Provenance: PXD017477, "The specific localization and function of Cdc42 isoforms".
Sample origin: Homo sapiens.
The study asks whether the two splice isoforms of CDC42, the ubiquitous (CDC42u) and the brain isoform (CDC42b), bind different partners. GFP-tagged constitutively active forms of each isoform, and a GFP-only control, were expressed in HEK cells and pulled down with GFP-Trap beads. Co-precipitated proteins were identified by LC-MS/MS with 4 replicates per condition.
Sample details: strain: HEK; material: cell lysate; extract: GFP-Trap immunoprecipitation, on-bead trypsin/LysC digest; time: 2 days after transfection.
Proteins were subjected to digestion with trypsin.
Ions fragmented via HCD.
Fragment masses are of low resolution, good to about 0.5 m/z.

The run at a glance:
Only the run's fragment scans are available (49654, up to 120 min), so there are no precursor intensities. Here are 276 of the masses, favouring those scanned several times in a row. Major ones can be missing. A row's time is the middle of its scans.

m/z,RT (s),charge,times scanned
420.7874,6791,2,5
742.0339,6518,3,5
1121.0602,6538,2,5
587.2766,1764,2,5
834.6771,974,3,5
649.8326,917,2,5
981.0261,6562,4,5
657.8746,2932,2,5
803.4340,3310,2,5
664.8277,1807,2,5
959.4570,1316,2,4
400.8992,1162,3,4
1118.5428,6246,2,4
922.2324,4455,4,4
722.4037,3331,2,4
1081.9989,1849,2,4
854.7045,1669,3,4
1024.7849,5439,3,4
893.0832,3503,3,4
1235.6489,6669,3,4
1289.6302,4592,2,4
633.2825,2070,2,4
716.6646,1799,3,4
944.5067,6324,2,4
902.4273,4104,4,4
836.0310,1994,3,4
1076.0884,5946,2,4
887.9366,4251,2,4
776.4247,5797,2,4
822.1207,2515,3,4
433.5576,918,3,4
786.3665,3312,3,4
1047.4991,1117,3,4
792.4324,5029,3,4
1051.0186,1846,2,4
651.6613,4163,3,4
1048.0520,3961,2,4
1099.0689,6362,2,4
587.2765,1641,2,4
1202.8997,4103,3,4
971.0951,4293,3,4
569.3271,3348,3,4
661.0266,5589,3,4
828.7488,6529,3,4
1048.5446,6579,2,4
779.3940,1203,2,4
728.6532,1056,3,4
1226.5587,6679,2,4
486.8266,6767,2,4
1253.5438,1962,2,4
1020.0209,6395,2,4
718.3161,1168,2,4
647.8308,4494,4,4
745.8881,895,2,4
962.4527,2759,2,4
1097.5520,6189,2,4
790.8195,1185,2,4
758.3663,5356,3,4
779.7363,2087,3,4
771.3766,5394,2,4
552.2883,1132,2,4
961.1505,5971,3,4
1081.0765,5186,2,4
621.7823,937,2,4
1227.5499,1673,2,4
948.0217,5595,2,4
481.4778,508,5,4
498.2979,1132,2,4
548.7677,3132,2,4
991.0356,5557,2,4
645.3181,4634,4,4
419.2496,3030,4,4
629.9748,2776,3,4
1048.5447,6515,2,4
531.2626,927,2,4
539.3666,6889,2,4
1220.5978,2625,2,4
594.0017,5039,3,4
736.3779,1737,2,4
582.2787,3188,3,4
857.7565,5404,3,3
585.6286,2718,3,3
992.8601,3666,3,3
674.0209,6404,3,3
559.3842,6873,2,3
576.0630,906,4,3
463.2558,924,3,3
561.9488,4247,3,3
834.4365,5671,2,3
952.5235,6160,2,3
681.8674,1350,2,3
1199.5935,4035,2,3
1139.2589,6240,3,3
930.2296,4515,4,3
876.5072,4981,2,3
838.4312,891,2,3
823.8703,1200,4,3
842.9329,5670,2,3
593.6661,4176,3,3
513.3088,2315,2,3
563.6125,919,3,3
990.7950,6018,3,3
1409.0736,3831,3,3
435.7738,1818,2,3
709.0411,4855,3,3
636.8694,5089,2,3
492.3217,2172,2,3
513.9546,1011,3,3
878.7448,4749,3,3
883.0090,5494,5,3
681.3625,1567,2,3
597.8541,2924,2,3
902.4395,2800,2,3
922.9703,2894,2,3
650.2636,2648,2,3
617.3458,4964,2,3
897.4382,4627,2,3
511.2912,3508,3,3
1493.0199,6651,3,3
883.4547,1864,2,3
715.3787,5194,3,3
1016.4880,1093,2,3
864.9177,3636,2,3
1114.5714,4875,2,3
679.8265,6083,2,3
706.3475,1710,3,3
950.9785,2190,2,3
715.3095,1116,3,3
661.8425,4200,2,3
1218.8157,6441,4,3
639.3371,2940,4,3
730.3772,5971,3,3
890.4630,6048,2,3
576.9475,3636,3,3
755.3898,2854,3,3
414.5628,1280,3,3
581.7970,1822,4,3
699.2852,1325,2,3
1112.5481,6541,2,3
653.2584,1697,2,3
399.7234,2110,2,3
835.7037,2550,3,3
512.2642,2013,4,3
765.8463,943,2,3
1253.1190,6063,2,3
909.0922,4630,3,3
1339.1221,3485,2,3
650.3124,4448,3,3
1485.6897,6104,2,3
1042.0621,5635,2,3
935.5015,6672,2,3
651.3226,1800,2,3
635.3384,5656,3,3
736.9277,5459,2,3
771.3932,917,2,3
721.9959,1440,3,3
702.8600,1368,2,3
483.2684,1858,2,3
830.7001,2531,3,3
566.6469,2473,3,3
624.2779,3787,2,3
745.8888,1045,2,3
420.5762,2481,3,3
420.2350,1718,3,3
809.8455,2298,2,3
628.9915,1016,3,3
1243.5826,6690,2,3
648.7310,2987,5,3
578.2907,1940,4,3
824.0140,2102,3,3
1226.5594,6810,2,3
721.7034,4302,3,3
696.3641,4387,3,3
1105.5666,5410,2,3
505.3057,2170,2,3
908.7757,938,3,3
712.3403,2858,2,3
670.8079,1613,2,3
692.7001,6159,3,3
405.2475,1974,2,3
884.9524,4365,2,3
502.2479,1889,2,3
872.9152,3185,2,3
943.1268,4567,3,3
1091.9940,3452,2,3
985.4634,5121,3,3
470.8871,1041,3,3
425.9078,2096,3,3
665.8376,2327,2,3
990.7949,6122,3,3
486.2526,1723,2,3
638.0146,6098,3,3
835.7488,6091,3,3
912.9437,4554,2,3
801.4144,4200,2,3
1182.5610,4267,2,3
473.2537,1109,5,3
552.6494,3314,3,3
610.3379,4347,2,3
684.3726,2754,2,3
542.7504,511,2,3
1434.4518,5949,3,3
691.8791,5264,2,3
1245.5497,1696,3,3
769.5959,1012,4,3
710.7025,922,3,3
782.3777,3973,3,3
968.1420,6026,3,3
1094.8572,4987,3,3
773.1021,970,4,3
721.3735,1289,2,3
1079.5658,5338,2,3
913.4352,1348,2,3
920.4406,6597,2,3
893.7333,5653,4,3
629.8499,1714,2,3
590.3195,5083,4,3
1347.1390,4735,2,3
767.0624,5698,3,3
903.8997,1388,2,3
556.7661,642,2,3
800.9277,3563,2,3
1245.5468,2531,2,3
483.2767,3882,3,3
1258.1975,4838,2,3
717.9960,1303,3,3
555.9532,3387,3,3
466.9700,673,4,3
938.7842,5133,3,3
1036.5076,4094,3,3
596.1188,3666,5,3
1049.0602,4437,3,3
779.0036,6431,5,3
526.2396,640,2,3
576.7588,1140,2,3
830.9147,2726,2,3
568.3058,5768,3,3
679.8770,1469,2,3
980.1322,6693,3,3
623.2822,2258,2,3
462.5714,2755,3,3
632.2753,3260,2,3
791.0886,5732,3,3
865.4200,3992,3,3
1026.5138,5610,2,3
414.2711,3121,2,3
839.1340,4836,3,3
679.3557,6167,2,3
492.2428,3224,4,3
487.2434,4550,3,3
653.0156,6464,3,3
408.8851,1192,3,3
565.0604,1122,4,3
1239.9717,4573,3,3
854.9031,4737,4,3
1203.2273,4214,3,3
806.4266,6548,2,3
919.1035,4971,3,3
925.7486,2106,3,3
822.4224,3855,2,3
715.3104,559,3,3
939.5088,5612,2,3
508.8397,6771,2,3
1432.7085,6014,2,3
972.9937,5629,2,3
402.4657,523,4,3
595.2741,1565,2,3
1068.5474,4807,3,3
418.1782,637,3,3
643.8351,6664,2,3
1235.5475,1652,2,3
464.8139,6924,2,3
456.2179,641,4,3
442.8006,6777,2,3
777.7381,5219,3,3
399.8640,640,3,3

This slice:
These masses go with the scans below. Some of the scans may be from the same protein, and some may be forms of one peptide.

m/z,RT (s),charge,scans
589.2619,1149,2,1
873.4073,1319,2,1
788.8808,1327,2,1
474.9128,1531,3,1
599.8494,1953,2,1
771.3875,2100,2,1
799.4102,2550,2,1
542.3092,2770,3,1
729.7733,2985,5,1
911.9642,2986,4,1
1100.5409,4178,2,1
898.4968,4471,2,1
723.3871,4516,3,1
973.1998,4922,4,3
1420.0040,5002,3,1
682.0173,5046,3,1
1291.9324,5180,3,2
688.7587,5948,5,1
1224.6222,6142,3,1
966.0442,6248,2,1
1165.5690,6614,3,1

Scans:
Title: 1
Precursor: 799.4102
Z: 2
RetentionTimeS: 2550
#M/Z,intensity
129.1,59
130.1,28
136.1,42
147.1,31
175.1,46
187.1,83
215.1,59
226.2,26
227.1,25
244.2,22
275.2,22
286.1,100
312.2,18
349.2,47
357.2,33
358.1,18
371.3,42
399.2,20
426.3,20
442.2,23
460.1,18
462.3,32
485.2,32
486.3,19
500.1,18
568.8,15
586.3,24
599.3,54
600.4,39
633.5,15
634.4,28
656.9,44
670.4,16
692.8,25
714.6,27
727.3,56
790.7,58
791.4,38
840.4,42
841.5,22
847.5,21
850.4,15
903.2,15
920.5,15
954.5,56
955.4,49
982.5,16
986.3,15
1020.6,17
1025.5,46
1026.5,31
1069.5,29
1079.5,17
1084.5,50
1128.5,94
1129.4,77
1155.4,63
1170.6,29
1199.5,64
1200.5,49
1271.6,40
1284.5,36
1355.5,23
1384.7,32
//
Best candidate: IGDLACANIQHLSSR
Chance of being right: 0.90
Protein: FAST kinase domain-containing protein 5, mitochondrial (FASTKD5, Q7L8L6)
Interpreted peaks: y1 (175.1) | b3 (286.1) | y3 (349.2) | b4 (399.2) | a5 (442.2) | y4 (462.3) | b11++ (568.8) | y5 (599.3) | y12++ (656.9) | y13++ (714.6) | y6 (727.3) | precursor-H2O++ (790.7) | precursor-NH3++ (791.4) | y7 (840.4) | y7 iso1 (841.5) | y8 (954.5) | b10-NH3 (982.5) | y9 (1025.5) | y9 iso1 (1026.5) | y10 (1128.5) | y10 iso1 (1129.4) | y11 (1199.5) | y11 iso1 (1200.5)

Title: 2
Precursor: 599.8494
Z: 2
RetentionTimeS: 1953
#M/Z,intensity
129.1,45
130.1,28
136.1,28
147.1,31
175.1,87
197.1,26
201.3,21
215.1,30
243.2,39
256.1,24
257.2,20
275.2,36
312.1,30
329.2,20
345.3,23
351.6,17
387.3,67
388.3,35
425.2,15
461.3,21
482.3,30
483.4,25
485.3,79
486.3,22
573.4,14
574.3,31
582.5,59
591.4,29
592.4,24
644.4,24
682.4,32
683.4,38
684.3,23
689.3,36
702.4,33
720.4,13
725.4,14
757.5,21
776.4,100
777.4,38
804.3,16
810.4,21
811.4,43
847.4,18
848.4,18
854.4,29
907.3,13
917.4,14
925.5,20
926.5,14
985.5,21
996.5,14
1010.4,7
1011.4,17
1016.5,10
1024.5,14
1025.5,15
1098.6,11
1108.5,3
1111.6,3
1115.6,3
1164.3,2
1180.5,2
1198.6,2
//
Best candidate: GRDLLAVEAVR
Chance of being right: 0.99
Protein: Rho guanine nucleotide exchange factor 40 (ARHGEF40, Q8TER5)
Interpreted peaks: y1 (175.1) | b2-NH3 (197.1) | y2-H2O (256.1) | b3-NH3 (312.1) | b3 (329.2) | y3 (345.3) | b4-NH3 (425.2) | y5 (573.4) | y6 (644.4) | b7 (725.4) | y7 (757.5) | b8 (854.4) | b9 (925.5) | b9 iso1 (926.5) | y9 (985.5) | b10 (1024.5)

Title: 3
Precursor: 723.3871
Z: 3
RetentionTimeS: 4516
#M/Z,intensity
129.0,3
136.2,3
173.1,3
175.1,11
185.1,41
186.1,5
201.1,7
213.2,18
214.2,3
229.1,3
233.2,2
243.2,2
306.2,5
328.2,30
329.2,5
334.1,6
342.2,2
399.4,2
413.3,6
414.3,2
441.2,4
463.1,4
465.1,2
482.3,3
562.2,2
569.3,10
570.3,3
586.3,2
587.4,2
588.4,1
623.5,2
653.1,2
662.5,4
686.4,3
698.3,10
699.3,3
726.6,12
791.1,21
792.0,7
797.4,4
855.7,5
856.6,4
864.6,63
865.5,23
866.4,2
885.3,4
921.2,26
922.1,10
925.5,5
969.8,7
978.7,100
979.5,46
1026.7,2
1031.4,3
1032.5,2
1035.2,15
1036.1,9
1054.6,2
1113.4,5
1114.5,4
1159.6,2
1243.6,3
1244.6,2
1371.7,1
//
Best candidate: VLDIFEQRLEQVESGLHR
Chance of being right: 0.99
Protein: Rho guanine nucleotide exchange factor 40 (ARHGEF40, Q8TER5)
Interpreted peaks: y1 (175.1) | a2 (185.1) | b2 (213.2) | b3 (328.2) | a4 (413.3) | b4 (441.2) | y8++ (463.1) | y4 (482.3) | y5 (569.3) | y11++ (662.5) | b11++ (686.4) | y6 (698.3) | y12++ (726.6) | y13++ (791.1) | y7 (797.4) | y14++ (864.6) | y15++ (921.2) | y8 (925.5) | y16++ (978.7) | y17++ (1035.2) | y9 (1054.6) | b10 (1243.6) | b10 iso1 (1244.6) | b11 (1371.7)

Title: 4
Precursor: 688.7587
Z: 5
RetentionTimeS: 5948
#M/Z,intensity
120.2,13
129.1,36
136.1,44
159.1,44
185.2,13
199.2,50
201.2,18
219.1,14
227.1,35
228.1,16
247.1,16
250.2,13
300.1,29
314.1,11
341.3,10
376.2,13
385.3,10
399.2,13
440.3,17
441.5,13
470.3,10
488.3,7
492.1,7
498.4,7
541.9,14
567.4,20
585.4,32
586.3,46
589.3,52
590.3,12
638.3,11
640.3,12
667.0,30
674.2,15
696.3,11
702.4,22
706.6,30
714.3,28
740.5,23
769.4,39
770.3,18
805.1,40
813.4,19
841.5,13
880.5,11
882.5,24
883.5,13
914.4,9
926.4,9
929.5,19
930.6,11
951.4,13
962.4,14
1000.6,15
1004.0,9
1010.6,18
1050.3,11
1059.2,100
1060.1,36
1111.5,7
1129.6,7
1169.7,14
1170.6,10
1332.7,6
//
Best candidate: ILWSFGTLNYKPPNAEEFYSSLISEIHRK
Chance of being right: 0.99
Protein: FAST kinase domain-containing protein 5, mitochondrial (FASTKD5, Q7L8L6)
Interpreted peaks: immonium F (120.2) | y1-H2O (129.1) | immonium Y (136.1) | immonium W (159.1) | a2 (199.2) | b2 (227.1) | y6++ or a3 (385.3) | y3 (440.3) | y8++ (498.4) | y9++ (541.9) | y10++ (585.4) | y11++ (667.0) | y17+++ (674.2) | y18+++ (706.6) | y12++ (740.5) | y6 (769.4) | y6 iso1 (770.3) | y13++ or b7 (805.1) | y21+++ (841.5) | y7 (882.5) | y7 iso1 (883.5) | y16++ (962.4) | y17++ (1010.6) | y18++ (1059.2) | y10 (1169.7) | y10 iso1 (1170.6) | y11 (1332.7)

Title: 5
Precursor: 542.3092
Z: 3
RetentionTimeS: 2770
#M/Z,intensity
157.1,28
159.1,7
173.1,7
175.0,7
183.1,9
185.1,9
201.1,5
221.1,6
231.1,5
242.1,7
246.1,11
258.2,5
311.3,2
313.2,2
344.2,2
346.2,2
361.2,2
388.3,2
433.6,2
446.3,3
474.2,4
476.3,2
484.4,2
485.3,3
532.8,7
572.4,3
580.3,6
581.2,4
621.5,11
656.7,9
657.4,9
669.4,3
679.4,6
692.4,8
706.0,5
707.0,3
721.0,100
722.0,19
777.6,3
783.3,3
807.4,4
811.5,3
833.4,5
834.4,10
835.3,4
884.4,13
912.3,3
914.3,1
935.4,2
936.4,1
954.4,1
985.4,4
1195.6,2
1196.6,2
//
Best candidate: ALGAAVQLLREQEAR
Chance of being right: 0.99
Protein: Rho guanine nucleotide exchange factor 40 (ARHGEF40, Q8TER5)
Interpreted peaks: a2 or y1-H2O (157.1) | y1 (175.0) | b2 (185.1) | b3 (242.1) | y2 (246.1) | b4 (313.2) | y4-H2O (485.3) | y10++ (621.5) | y11++ (656.7) | y12++ (692.4) | y13++ (721.0) | y14++ (777.6) | y7-NH3 (884.4)

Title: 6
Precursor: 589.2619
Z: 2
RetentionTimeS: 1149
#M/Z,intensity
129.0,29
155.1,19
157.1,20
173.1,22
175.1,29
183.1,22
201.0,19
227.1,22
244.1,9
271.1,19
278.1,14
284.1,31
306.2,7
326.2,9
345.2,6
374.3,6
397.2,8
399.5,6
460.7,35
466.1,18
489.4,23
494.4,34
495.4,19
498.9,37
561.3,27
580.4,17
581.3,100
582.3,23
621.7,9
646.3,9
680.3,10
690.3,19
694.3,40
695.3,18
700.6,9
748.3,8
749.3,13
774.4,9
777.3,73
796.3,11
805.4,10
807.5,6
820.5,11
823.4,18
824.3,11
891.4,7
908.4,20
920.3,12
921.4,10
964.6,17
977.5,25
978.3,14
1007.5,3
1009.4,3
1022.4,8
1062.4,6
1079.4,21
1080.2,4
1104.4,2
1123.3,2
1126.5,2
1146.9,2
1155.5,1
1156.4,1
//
Best candidate: EAGPELSSECR
Chance of being right: 0.90
Protein: Rho guanine nucleotide exchange factor 40 (ARHGEF40, Q8TER5)
Interpreted peaks: y1-H2O (157.1) | a2 (173.1) | y1 (175.1) | b2-H2O (183.1) | b2 (201.0) | y2 (278.1) | y8++ (460.7) | b5-H2O (466.1) | y9++ (489.4) | y4 (494.4) | precursor-H2O++ (580.4) | y5 (581.3) | y5 iso1 (582.3) | y6 (694.3) | y6 iso1 (695.3) | y7-H2O (805.4) | y7 (823.4) | y7 iso1 (824.3) | y8 (920.3) | y9 (977.5) | y9 iso1 (978.3)

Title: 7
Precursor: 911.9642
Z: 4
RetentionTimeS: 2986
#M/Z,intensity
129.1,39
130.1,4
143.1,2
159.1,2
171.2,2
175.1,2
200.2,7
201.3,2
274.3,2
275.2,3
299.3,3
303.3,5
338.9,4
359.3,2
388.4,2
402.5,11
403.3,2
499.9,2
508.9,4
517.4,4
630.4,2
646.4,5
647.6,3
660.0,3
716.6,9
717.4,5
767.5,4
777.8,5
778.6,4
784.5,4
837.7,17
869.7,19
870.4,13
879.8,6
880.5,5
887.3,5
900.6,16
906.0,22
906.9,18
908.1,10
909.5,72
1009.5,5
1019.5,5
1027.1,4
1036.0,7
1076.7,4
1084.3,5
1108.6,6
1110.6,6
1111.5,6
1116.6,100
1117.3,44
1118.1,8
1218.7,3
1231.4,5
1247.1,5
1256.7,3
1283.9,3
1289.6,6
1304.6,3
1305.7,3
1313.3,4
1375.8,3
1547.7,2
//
Best candidate: VAKPEELQWELGGHRDPSPSHWVEIHQEVVR
Chance of being right: 0.99
Protein: Rho guanine nucleotide exchange factor 40 (ARHGEF40, Q8TER5)
Interpreted peaks: a2 (143.1) | immonium W (159.1) | b2 (171.2) | y1 (175.1) | y2 (274.3) | b3 (299.3) | y5 (630.4) | y11++ (716.6) | y7 (880.5) | y15++ (900.6) | y8 (1009.5) | y17-H2O++ (1027.1) | y17++ (1036.0) | y9 (1108.6) | y28+++ (1116.6) | y23++ (1375.8)

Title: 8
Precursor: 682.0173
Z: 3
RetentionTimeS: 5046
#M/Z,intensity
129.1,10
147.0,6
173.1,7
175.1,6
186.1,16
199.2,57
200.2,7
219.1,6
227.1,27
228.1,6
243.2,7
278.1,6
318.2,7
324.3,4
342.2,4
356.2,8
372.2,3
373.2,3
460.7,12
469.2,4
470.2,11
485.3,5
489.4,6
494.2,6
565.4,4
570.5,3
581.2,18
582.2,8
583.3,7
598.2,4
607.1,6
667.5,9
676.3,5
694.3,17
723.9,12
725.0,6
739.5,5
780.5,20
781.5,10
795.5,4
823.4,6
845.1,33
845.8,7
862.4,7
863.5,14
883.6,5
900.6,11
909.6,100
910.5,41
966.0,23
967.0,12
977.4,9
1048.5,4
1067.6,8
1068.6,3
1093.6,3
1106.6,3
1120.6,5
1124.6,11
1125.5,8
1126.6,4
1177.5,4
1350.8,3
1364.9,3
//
Compared with scan 6, this peptide measures about 866.52 Da heavier. The peaks in common include that scan's y2, y4, y5, y6, y7, y8++, y9 and y9++. Shifted by that mass: that scan's b2 to 1067.6 (b9 here).
Best candidate: LLEELLREAGPELSSECR
Chance of being right: 0.90
Protein: Rho guanine nucleotide exchange factor 40 (ARHGEF40, Q8TER5)
Interpreted peaks: y1 (175.1) | a2 (199.2) | b2 (227.1) | y2 (278.1) | b3 (356.2) | y8++ (460.7) | b4 (485.3) | y9++ (489.4) | y4 (494.2) | y5 (581.2) | y5 iso1 (582.2) | b5 (598.2) | y12++ (667.5) | y6 (694.3) | y14++ (780.5) | y7 (823.4) | y15++ (845.1) | y16-H2O++ (900.6) | y16++ (909.6) | y17++ (966.0) | y9 (977.4) | y10 (1048.5) | b9 (1067.6) | b9 iso1 (1068.6) | b10-H2O (1106.6) | b10 (1124.6) | b10 iso1 (1125.5) | y11 (1177.5) | b12 (1350.8)

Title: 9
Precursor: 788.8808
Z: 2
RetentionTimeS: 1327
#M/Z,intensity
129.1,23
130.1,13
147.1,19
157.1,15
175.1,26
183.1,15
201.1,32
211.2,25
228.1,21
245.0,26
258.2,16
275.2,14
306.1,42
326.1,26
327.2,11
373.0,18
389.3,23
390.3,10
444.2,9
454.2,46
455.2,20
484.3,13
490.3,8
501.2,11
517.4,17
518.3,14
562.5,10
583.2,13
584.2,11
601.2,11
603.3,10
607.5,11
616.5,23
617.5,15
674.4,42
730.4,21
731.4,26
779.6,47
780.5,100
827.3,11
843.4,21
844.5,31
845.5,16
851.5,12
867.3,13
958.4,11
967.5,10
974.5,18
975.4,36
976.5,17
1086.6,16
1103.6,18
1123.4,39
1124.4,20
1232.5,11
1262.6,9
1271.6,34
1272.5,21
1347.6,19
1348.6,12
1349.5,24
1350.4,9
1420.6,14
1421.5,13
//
Best candidate: RAPEPSAGTFQEMR
Chance of being right: 0.90
Protein: Rho guanine nucleotide exchange factor 40 (ARHGEF40, Q8TER5)
Interpreted peaks: a1 (129.1) | y1-H2O (157.1) | y1 (175.1) | b2-NH3 (211.2) | b2 (228.1) | y2 (306.1) | b4 (454.2) | y10++ (562.5) | precursor-H2O++ (779.6) | b9 (867.3) | y10 (1123.4) | y10 iso1 (1124.4) | b12 (1271.6) | b12 iso1 (1272.5) | y12 (1349.5) | y12 iso1 (1350.4) | y13 (1420.6) | y13 iso1 (1421.5)

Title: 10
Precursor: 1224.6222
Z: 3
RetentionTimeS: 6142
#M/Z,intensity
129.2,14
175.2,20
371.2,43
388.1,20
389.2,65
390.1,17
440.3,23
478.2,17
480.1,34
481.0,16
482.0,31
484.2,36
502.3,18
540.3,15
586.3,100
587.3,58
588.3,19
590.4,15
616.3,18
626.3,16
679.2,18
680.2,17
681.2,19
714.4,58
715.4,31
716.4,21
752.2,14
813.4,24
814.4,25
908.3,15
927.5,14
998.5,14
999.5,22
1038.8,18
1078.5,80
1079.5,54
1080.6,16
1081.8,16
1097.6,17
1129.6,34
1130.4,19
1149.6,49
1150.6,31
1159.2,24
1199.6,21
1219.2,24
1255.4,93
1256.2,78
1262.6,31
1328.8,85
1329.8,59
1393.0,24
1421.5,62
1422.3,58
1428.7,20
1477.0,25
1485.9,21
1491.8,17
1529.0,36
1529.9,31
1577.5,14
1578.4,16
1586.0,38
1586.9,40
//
Best candidate: ATDTINSQGQFPSYLETVTKDILAPNLQWHAGR
Chance of being right: 0.90
Protein: Dynein axonemal assembly factor 5 (DNAAF5, Q86Y56)
Interpreted peaks: y1 (175.2) | b4-H2O (371.2) | b4 (389.2) | b4 iso1 (390.1) | y4 (440.3) | b5-H2O (484.2) | b5 (502.3) | b6 (616.3) | y5 (626.3) | b8-H2O (813.4) | b8-NH3 (814.4) | b17++ (927.5) | b10-H2O (998.5) | b10-NH3 (999.5) | y9 (1078.5) | y9 iso1 (1079.5) | y19++ (1081.8) | y10 (1149.6) | y10 iso1 (1150.6) | y22++ (1255.4) | y11 (1262.6) | y23++ (1328.8) | y24++ (1393.0) | y25++ (1421.5) | y27++ (1529.0) | y28++ (1586.0)

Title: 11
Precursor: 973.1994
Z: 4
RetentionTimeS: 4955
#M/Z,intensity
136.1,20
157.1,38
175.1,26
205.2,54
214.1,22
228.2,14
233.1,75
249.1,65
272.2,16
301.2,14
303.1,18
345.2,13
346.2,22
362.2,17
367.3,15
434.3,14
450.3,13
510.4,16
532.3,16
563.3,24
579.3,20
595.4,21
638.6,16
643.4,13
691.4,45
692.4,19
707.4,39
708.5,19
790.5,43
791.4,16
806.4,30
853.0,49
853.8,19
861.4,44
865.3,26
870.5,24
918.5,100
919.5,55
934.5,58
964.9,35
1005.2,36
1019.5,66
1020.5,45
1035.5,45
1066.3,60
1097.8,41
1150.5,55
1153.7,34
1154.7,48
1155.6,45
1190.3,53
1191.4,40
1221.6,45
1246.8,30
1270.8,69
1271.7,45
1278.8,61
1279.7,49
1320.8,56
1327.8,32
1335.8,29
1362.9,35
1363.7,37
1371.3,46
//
Best candidate: TMIGEPM(ox)NFVHLTHIGSGEMGAGDGLAMTGAVQEQMR
Chance of being right: 0.45
Runners-up: TMIGEPMNFVHLTHIGSGEM(ox)GAGDGLAMTGAVQEQMR (confidence 0.35); TM(ox)IGEPMNFVHLTHIGSGEMGAGDGLAMTGAVQEQMR (confidence 0.10)
Too few site-determining ions to place the modification firmly.
Protein: CDC42 small effector protein 1 (CDC42SE1, Q9NRR8)
Interpreted peaks (top candidate): y1-H2O (157.1) | y1 (175.1) | a2 (205.2) | b2 (233.1) | b3 (346.2) | y3 (434.3) | y9++ (510.4) | b5 (532.3) | y4 (563.3) | y5 (691.4) | y5 iso1 (692.4) | y6 (790.5) | y6 iso1 (791.4) | b25+++ (853.0) | y7 (861.4) | y8 (918.5) | y8 iso1 (919.5) | y20++ (1005.2) | y9 (1019.5) | y9 iso1 (1020.5) | y10 (1150.5) | y11 (1221.6) | b25++ (1278.8)

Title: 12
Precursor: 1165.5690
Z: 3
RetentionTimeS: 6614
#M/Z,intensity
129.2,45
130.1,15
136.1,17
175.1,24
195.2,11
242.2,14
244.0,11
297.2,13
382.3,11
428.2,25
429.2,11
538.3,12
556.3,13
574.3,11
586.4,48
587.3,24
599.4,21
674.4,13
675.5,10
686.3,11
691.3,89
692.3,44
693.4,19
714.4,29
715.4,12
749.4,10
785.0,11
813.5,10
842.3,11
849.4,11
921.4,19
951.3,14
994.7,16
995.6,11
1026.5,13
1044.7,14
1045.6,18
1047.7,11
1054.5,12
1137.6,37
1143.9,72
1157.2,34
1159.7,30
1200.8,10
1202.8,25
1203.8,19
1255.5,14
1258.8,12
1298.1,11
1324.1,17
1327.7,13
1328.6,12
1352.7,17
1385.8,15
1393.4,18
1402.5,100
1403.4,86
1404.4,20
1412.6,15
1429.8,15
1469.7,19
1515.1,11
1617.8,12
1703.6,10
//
Best candidate: not identified

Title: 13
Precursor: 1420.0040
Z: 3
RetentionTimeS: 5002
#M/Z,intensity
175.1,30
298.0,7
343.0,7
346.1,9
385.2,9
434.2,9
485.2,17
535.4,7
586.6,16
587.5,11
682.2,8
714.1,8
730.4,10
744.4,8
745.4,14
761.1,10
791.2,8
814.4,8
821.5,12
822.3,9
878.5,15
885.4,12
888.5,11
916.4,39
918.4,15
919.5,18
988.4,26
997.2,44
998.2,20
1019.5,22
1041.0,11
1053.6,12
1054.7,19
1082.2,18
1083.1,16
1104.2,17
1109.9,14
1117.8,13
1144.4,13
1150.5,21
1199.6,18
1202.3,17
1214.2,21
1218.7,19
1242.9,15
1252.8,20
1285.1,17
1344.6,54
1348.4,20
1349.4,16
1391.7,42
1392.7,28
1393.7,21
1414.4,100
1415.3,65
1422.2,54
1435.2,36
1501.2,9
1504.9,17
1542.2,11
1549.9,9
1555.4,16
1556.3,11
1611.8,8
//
Best candidate: IDRTMIGEPMNFVHLTHIGSGEMGAGDGLAMTGAVQEQMR
Chance of being right: 0.99
Protein: CDC42 small effector protein 1 (CDC42SE1, Q9NRR8)
Interpreted peaks: y1 (175.1) | y5++ (346.1) | b3 (385.2) | y3 (434.2) | b6 (730.4) | b14++ (821.5) | b8 (916.4) | y8 (918.4) | b17++ (997.2) | y9 (1019.5) | b18++ (1053.6) | b19++ (1082.2) | b10 (1144.4) | y10 (1150.5) | y24++ (1202.3) | b22++ (1218.7) | y25++ (1252.8) | b25++ (1348.4) | y13 (1391.7) | y13 iso1 (1392.7) | y29++ (1501.2)

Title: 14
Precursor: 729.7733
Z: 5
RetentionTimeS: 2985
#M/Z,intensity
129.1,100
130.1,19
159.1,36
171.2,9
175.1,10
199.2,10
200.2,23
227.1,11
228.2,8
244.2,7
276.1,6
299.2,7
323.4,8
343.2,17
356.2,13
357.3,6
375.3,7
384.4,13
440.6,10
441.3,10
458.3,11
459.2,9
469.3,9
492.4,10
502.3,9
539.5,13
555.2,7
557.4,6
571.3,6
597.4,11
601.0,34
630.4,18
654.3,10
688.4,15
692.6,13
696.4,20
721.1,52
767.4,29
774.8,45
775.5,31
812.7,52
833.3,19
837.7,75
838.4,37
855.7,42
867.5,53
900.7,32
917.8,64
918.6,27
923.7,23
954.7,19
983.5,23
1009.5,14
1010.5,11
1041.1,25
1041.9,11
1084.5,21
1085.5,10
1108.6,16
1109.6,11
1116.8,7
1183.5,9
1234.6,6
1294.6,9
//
Same neutral mass as scan 7, at another charge and at about the same time. Recurring here: scan 7's b2, b3, y1, y5, y8, y9 and y15++.
Best candidate: VAKPEELQWELGGHRDPSPSHWVEIHQEVVR
Chance of being right: 0.99
Protein: Rho guanine nucleotide exchange factor 40 (ARHGEF40, Q8TER5)
Interpreted peaks: immonium W (159.1) | b2 (171.2) | y1 (175.1) | b3 (299.2) | y3-NH3 (356.2) | b7++ or y6++ (384.4) | y7++ (440.6) | y4 (502.3) | y9++ (555.2) | y15+++ (601.0) | y5 (630.4) | b6 (654.3) | y6 or b7 (767.4) | y20+++ (774.8) | y21+++ (812.7) | y22+++ (855.7) | a8 (867.5) | y15++ (900.7) | y23+++ (917.8) | b16++ (923.7) | y8 (1009.5) | y8 iso1 (1010.5) | y26+++ (1041.1) | y9 (1108.6) | y9 iso1 (1109.6) | y10 (1294.6)

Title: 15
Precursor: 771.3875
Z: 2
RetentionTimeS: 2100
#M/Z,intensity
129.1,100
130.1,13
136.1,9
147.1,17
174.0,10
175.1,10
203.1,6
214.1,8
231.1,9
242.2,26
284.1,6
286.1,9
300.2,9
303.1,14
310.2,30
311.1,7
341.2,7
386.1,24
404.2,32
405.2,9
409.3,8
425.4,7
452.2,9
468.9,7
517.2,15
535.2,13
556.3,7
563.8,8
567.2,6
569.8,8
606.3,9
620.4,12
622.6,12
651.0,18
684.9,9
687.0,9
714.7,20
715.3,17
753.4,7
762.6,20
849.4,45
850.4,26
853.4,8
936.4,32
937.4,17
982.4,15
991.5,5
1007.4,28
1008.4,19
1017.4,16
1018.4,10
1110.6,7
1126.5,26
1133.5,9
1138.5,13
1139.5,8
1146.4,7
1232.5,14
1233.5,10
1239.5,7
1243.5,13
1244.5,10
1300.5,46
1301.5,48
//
Best candidate: LKGPEGGSEMFVYK
Chance of being right: 0.99
Protein: Rho guanine nucleotide exchange factor 40 (ARHGEF40, Q8TER5)
Interpreted peaks: y1-H2O (129.1) | immonium Y (136.1) | y1 (147.1) | a2 (214.1) | b2 (242.2) | y2 (310.2) | y3 (409.3) | y7++ (452.2) | y4 (556.3) | b11++ (567.2) | y11++ (622.6) | y12++ (651.0) | y13++ (715.3) | precursor-H2O++ (762.6) | y9 (1017.4) | y9 iso1 (1018.4) | b11 (1133.5) | y10 (1146.4) | b12 (1232.5) | b12 iso1 (1233.5) | y11 (1243.5) | y11 iso1 (1244.5) | y12 (1300.5)

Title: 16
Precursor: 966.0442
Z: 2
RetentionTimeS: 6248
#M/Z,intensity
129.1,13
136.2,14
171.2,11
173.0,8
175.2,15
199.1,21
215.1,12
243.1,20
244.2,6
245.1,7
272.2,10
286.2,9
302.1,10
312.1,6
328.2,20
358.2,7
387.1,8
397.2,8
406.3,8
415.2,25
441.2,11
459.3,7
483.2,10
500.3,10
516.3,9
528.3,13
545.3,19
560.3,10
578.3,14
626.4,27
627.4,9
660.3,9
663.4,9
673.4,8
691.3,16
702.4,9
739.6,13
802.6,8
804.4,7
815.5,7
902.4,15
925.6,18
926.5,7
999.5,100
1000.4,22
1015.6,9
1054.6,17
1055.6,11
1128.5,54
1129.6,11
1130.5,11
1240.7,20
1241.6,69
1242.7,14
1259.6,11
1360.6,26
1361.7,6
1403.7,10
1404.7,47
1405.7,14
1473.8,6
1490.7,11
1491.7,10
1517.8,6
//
Best candidate: VVELSYWEWLPLLKR
Chance of being right: 0.99
Protein: FAST kinase domain-containing protein 5, mitochondrial (FASTKD5, Q7L8L6)
Interpreted peaks: immonium Y (136.2) | a2 (171.2) | y1 (175.2) | b2 (199.1) | y2-NH3 (286.2) | b3 (328.2) | b4 (441.2) | a5 (500.3) | b5 (528.3) | y5 (626.4) | y5 iso1 (627.4) | a6 (663.4) | b6-H2O (673.4) | b6 (691.3) | y10++ (702.4) | y6 (739.6) | y12++ (802.6) | y7 (925.6) | y7 iso1 (926.5) | y8 (1054.6) | y8 iso1 (1055.6) | y9 (1240.7) | y10 (1403.7) | y11-NH3 (1473.8) | y11 (1490.7) | y11 iso1 (1491.7)

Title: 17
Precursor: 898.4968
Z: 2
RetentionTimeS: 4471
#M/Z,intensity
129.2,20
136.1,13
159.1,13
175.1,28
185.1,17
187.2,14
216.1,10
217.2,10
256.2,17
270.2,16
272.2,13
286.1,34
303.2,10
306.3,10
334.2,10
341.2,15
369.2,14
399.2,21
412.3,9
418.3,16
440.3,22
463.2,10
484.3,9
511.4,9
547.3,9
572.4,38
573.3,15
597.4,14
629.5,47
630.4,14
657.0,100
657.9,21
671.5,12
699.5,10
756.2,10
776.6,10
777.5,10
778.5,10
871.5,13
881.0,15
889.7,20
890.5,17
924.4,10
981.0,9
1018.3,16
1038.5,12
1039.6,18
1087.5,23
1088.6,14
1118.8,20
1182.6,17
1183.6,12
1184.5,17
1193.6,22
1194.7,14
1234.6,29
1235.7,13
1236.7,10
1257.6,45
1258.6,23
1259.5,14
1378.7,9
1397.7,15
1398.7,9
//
Best candidate: ALALDLGSPAALREWGR
Chance of being right: 0.99
Protein: Rho guanine nucleotide exchange factor 40 (ARHGEF40, Q8TER5)
Interpreted peaks: immonium W (159.1) | y1 (175.1) | b2 (185.1) | b3 (256.2) | a4 (341.2) | b4 (369.2) | y3 (418.3) | b5 (484.3) | y4 (547.3) | b6 (597.4) | y12++ (657.0) | precursor-H2O++ (889.7) | y9-NH3 (1038.5) | y11-NH3 (1182.6) | y11-NH3 iso1 (1183.6) | b14 (1378.7)

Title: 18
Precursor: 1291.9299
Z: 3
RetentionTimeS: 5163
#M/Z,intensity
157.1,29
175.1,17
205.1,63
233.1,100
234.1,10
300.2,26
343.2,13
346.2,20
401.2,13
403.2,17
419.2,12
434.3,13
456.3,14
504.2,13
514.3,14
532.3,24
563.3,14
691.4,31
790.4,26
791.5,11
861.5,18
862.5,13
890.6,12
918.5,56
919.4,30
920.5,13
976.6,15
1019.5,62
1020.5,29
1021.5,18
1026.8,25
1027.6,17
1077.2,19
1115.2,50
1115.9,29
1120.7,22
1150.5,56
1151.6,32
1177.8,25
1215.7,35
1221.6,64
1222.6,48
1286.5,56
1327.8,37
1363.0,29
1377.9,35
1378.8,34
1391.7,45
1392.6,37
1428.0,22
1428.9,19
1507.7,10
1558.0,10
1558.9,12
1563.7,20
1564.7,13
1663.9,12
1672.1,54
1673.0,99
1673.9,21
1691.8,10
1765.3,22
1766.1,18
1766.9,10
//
Relative to scan 13, this peptide measures about 384.22 Da lighter. The peaks in common include that scan's y1, y3, y8, y9, y10 and y13. Shifted by that mass, divided by the ion's charge: scan 13's b6 to 346.2 (b3 here), b8 to 532.3 (b5 here), b22++ to 1026.8 (b19++ here).
Best candidate: TMIGEPMNFVHLTHIGSGEMGAGDGLAMTGAVQEQMR
Chance of being right: 0.99
Protein: CDC42 small effector protein 1 (CDC42SE1, Q9NRR8)
Interpreted peaks: y1-H2O (157.1) | y1 (175.1) | a2 (205.1) | b2 (233.1) | b3 (346.2) | b4 (403.2) | y3 (434.3) | a5 (504.2) | b5-H2O (514.3) | b5 (532.3) | y4 (563.3) | y5 (691.4) | y6 (790.4) | y6 iso1 (791.5) | y7 or b15++ (861.5) | y8 (918.5) | y8 iso1 (919.4) | y19++ (976.6) | y9 (1019.5) | y9 iso1 (1020.5) | b19++ (1026.8) | y22++ (1077.2) | y32+++ (1115.2) | b21++ or b10 (1120.7) | y10 (1150.5) | y10 iso1 (1151.6) | y11 (1221.6) | y11 iso1 (1222.6) | b27++ (1363.0) | y27++ (1377.9) | y13 (1391.7) | y13 iso1 (1392.6) | b28++ (1428.0) | y30++ (1558.0) | y15 (1563.7) | y15 iso1 (1564.7) | y32++ (1672.1) | y17 (1691.8) | y34++ (1765.3)

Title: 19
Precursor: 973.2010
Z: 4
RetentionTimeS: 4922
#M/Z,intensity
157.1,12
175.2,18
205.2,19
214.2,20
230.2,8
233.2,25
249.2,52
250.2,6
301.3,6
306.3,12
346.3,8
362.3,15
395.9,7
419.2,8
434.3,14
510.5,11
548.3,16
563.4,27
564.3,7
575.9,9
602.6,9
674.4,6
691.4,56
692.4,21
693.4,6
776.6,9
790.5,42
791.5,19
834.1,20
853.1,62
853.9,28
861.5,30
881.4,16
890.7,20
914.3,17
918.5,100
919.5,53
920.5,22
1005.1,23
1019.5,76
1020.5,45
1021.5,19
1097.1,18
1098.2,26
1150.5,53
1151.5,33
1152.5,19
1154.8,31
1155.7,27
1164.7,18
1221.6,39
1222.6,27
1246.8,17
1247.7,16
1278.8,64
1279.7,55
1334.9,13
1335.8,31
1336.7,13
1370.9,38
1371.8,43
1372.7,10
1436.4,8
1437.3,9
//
Compared with scan 18, this peptide measures about 16.01 Da heavier. Shared peaks include scan 18's y3, y4, y5, y6, y8, y9, y10 and y11. Moved by the same mass, divided by the ion's charge: scan 18's b2 to 249.2, b3 to 362.3, b4 to 419.2, b5 to 548.3, b27++ to 1370.9.
Best candidate: TM(ox)IGEPMNFVHLTHIGSGEMGAGDGLAMTGAVQEQMR
Chance of being right: 0.95
Protein: CDC42 small effector protein 1 (CDC42SE1, Q9NRR8)
Interpreted peaks: y1-H2O (157.1) | y1 (175.2) | b2 (249.2) | y2 (306.3) | y5++ (346.3) | b3 (362.3) | y6++ (395.9) | b4 (419.2) | y3 (434.3) | y9++ (510.5) | b5 (548.3) | y4 (563.4) | y4 iso1 (564.3) | y10++ (575.9) | y5-NH3 (674.4) | y5 (691.4) | y5 iso1 (692.4) | b22+++ or b7 (776.6) | y6 (790.5) | y6 iso1 (791.5) | b24+++ (834.1) | b25+++ (853.1) | y7 (861.5) | b26+++ (890.7) | b27+++ (914.3) | y8 (918.5) | y8 iso1 (919.5) | y20++ (1005.1) | y9 (1019.5) | y9 iso1 (1020.5) | y10 (1150.5) | y10 iso1 (1151.5) | y11 (1221.6) | y11 iso1 (1222.6) | b25++ (1278.8) | b27++ (1370.9) | b28++ (1436.4)

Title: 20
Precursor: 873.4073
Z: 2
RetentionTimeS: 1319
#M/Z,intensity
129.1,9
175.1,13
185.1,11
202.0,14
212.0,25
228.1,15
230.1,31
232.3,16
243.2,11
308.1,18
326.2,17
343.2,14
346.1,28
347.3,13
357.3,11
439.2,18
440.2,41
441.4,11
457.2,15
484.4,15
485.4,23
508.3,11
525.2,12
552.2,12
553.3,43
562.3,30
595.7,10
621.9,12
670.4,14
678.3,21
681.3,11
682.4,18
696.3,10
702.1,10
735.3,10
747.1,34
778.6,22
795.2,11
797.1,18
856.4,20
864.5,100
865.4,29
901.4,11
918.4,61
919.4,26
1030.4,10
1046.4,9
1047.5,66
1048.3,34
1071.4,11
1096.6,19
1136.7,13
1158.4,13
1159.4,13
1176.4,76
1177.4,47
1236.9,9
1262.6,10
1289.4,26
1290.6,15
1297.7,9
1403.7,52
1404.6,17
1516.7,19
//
Best candidate: QTLNLEEGNGQSENGR
Chance of being right: 0.99
Protein: UDP-N-acetylglucosamine transferase subunit ALG13 (ALG13, Q9NP73)
Interpreted peaks: y1 (175.1) | a2 (202.0) | b2-H2O (212.0) | b2 (230.1) | y2 (232.3) | b3-NH3 (326.2) | b3 (343.2) | y3 (346.1) | b4-H2O (439.2) | b4-NH3 (440.2) | b4-NH3 iso1 (441.4) | b4 (457.2) | b5-H2O (552.2) | b5-NH3 (553.3) | y5 (562.3) | b6-H2O (681.3) | b6-NH3 (682.4) | precursor-H2O++ (864.5) | y9 (918.4) | y9 iso1 (919.4) | y10-NH3 (1030.4) | y10 (1047.5) | y10 iso1 (1048.3) | y11-H2O (1158.4) | y11 (1176.4) | y11 iso1 (1177.4) | y12 (1289.4) | y12 iso1 (1290.6) | y13 (1403.7) | y13 iso1 (1404.6) | y14 (1516.7)

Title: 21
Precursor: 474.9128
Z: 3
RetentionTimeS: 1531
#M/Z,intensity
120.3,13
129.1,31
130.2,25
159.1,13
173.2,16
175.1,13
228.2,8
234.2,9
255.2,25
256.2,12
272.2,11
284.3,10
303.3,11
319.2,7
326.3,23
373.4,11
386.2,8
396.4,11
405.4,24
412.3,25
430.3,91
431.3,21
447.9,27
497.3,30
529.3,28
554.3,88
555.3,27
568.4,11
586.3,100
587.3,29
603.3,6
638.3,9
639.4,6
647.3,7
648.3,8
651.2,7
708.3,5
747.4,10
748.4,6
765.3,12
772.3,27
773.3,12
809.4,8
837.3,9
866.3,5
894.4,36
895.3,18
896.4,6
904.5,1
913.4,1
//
Best candidate: ARGPDGPWGVGTPR
Chance of being right: 0.99
Protein: Rho guanine nucleotide exchange factor 40 (ARHGEF40, Q8TER5)
Interpreted peaks: immonium W (159.1) | y1 (175.1) | b2 (228.2) | y2-NH3 (255.2) | y2 (272.2) | b7++ (326.3) | y3 (373.4) | y4-H2O (412.3) | y4 (430.3) | y4 iso1 (431.3) | b9++ (447.9) | b5 or b10++ (497.3) | y5 (529.3) | b6 (554.3) | b6 iso1 (555.3) | y6 (586.3) | y6 iso1 (587.3) | b7 (651.2) | y7 (772.3) | y7 iso1 (773.3) | b8 (837.3) | b9 (894.4) | b9 iso1 (895.3)

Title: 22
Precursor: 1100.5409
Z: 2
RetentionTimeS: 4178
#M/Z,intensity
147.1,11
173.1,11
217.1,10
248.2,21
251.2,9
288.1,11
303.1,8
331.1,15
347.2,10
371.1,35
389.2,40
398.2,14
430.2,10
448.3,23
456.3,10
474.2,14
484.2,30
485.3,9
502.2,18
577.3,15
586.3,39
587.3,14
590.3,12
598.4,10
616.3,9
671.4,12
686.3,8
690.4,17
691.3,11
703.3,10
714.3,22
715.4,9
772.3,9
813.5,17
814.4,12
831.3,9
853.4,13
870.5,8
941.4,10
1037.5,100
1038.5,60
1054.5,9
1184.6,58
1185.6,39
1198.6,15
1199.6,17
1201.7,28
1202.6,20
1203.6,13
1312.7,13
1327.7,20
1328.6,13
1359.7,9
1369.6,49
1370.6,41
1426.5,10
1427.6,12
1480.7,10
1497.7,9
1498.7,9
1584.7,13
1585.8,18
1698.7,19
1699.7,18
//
Relative to scan 10, the neutral mass is about 1471.78 Da lighter. The peaks in common include scan 10's b4, b5 and b6.
Best candidate: ATDTINSQGQFPSYLETVTK
Chance of being right: 0.99
Protein: Dynein axonemal assembly factor 5 (DNAAF5, Q86Y56)
Interpreted peaks: y1 (147.1) | b2 (173.1) | y2 (248.2) | b3 (288.1) | y3 (347.2) | b4-H2O (371.1) | b4 (389.2) | y4-H2O (430.2) | y4 (448.3) | a5 (474.2) | b5-H2O (484.2) | b5-H2O iso1 (485.3) | b5 (502.2) | y5 (577.3) | b6-H2O (598.4) | b6 (616.3) | b7-NH3 (686.3) | y6 (690.4) | b7 (703.3) | b8-H2O (813.5) | b8 (831.3) | y7 (853.4) | b9-H2O (870.5) | y9 (1037.5) | y9 iso1 (1038.5) | y10 (1184.6) | y10 iso1 (1185.6) | y11 (1312.7) | y12 (1369.6) | y12 iso1 (1370.6) | y13-NH3 (1480.7) | y13 (1497.7) | y13 iso1 (1498.7) | y14 (1584.7) | y15 (1698.7) | y15 iso1 (1699.7)

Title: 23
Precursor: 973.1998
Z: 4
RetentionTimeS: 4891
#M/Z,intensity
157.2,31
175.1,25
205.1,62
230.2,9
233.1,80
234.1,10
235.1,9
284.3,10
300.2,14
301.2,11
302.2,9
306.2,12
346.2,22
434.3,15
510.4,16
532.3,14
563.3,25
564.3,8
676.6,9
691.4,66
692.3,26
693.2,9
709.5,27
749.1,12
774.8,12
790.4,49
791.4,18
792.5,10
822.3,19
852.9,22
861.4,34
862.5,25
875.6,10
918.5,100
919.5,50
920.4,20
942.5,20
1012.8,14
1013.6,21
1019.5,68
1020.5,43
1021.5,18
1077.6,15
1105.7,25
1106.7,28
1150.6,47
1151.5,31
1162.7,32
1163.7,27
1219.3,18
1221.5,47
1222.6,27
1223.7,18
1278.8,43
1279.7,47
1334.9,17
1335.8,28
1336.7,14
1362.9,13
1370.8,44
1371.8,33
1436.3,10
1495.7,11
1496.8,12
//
Same precursor as scan 19. A modification may sit on another residue here, which would move the fragments between the two sites. Recurring here: scan 19's y5, y6, y7, y8, y9, y9++, y10 and y11.
Best candidate: TMIGEPMNFVHLTHIGSGEM(ox)GAGDGLAMTGAVQEQMR
Chance of being right: 0.70
Runners-up: TMIGEPM(ox)NFVHLTHIGSGEMGAGDGLAMTGAVQEQMR (confidence 0.25)
Too few site-determining ions to place the modification firmly.
Protein: CDC42 small effector protein 1 (CDC42SE1, Q9NRR8)
Interpreted peaks (top candidate): y1-H2O (157.2) | y1 (175.1) | a2 (205.1) | b2 (233.1) | y2 (306.2) | b3 (346.2) | y3 (434.3) | y9++ (510.4) | b5 (532.3) | y4 (563.3) | y4 iso1 (564.3) | y5 (691.4) | y5 iso1 (692.3) | y6 (790.4) | y6 iso1 (791.4) | y7 (861.4) | y8 (918.5) | y8 iso1 (919.5) | y20++ (1012.8) | y9 (1019.5) | y9 iso1 (1020.5) | y10 (1150.6) | y10 iso1 (1151.5) | y11 (1221.5) | y11 iso1 (1222.6) | b25++ (1278.8) | b27++ (1370.8) | b28++ (1436.3)

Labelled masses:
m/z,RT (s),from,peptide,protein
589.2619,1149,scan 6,EAGPELSSECR,ARHGEF40
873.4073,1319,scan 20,QTLNLEEGNGQSENGR,ALG13
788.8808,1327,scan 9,RAPEPSAGTFQEMR,ARHGEF40
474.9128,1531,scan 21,ARGPDGPWGVGTPR,ARHGEF40
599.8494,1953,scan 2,GRDLLAVEAVR,ARHGEF40
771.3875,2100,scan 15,LKGPEGGSEMFVYK,ARHGEF40
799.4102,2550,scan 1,IGDLACANIQHLSSR,FASTKD5
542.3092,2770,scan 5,ALGAAVQLLREQEAR,ARHGEF40
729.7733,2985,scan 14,VAKPEELQWELGGHRDPSPSHWVEIHQEVVR,ARHGEF40
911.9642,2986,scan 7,VAKPEELQWELGGHRDPSPSHWVEIHQEVVR,ARHGEF40
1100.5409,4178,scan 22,ATDTINSQGQFPSYLETVTK,DNAAF5
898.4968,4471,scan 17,ALALDLGSPAALREWGR,ARHGEF40
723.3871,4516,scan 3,VLDIFEQRLEQVESGLHR,ARHGEF40
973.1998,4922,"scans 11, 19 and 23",TM(ox)IGEPMNFVHLTHIGSGEMGAGDGLAMTGAVQEQMR,CDC42SE1
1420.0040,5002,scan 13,IDRTMIGEPMNFVHLTHIGSGEMGAGDGLAMTGAVQEQMR,CDC42SE1
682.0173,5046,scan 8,LLEELLREAGPELSSECR,ARHGEF40
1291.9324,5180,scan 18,TMIGEPMNFVHLTHIGSGEMGAGDGLAMTGAVQEQMR,CDC42SE1
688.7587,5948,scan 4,ILWSFGTLNYKPPNAEEFYSSLISEIHRK,FASTKD5
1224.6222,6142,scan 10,ATDTINSQGQFPSYLETVTKDILAPNLQWHAGR,DNAAF5
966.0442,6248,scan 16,VVELSYWEWLPLLKR,FASTKD5
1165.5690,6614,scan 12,unassigned,-

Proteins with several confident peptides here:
- Scans 1, 4 and 16: 3 peptides of FAST kinase domain-containing protein 5, mitochondrial (FASTKD5, Q7L8L6). These scans cover residues 340-354, 433-461 and 732-746 of its 764 residues.
- Scans 2, 3, 5, 6, 7, 8, 9, 14, 15, 17 and 21: 10 peptides of Rho guanine nucleotide exchange factor 40 (ARHGEF40, Q8TER5). These scans cover residues 652-682, 853-870, 910-940, 1063-1076, 1217-1260 and 1303-1316 of its 1519 residues.
- Scans 10 and 22: 2 peptides of Dynein axonemal assembly factor 5 (DNAAF5, Q86Y56). These scans cover residues 636-668 of its 855 residues.
- Scans 11, 13, 18, 19 and 23: 2 peptides of CDC42 small effector protein 1 (CDC42SE1, Q9NRR8). These scans cover residues 25-64 of its 79 residues.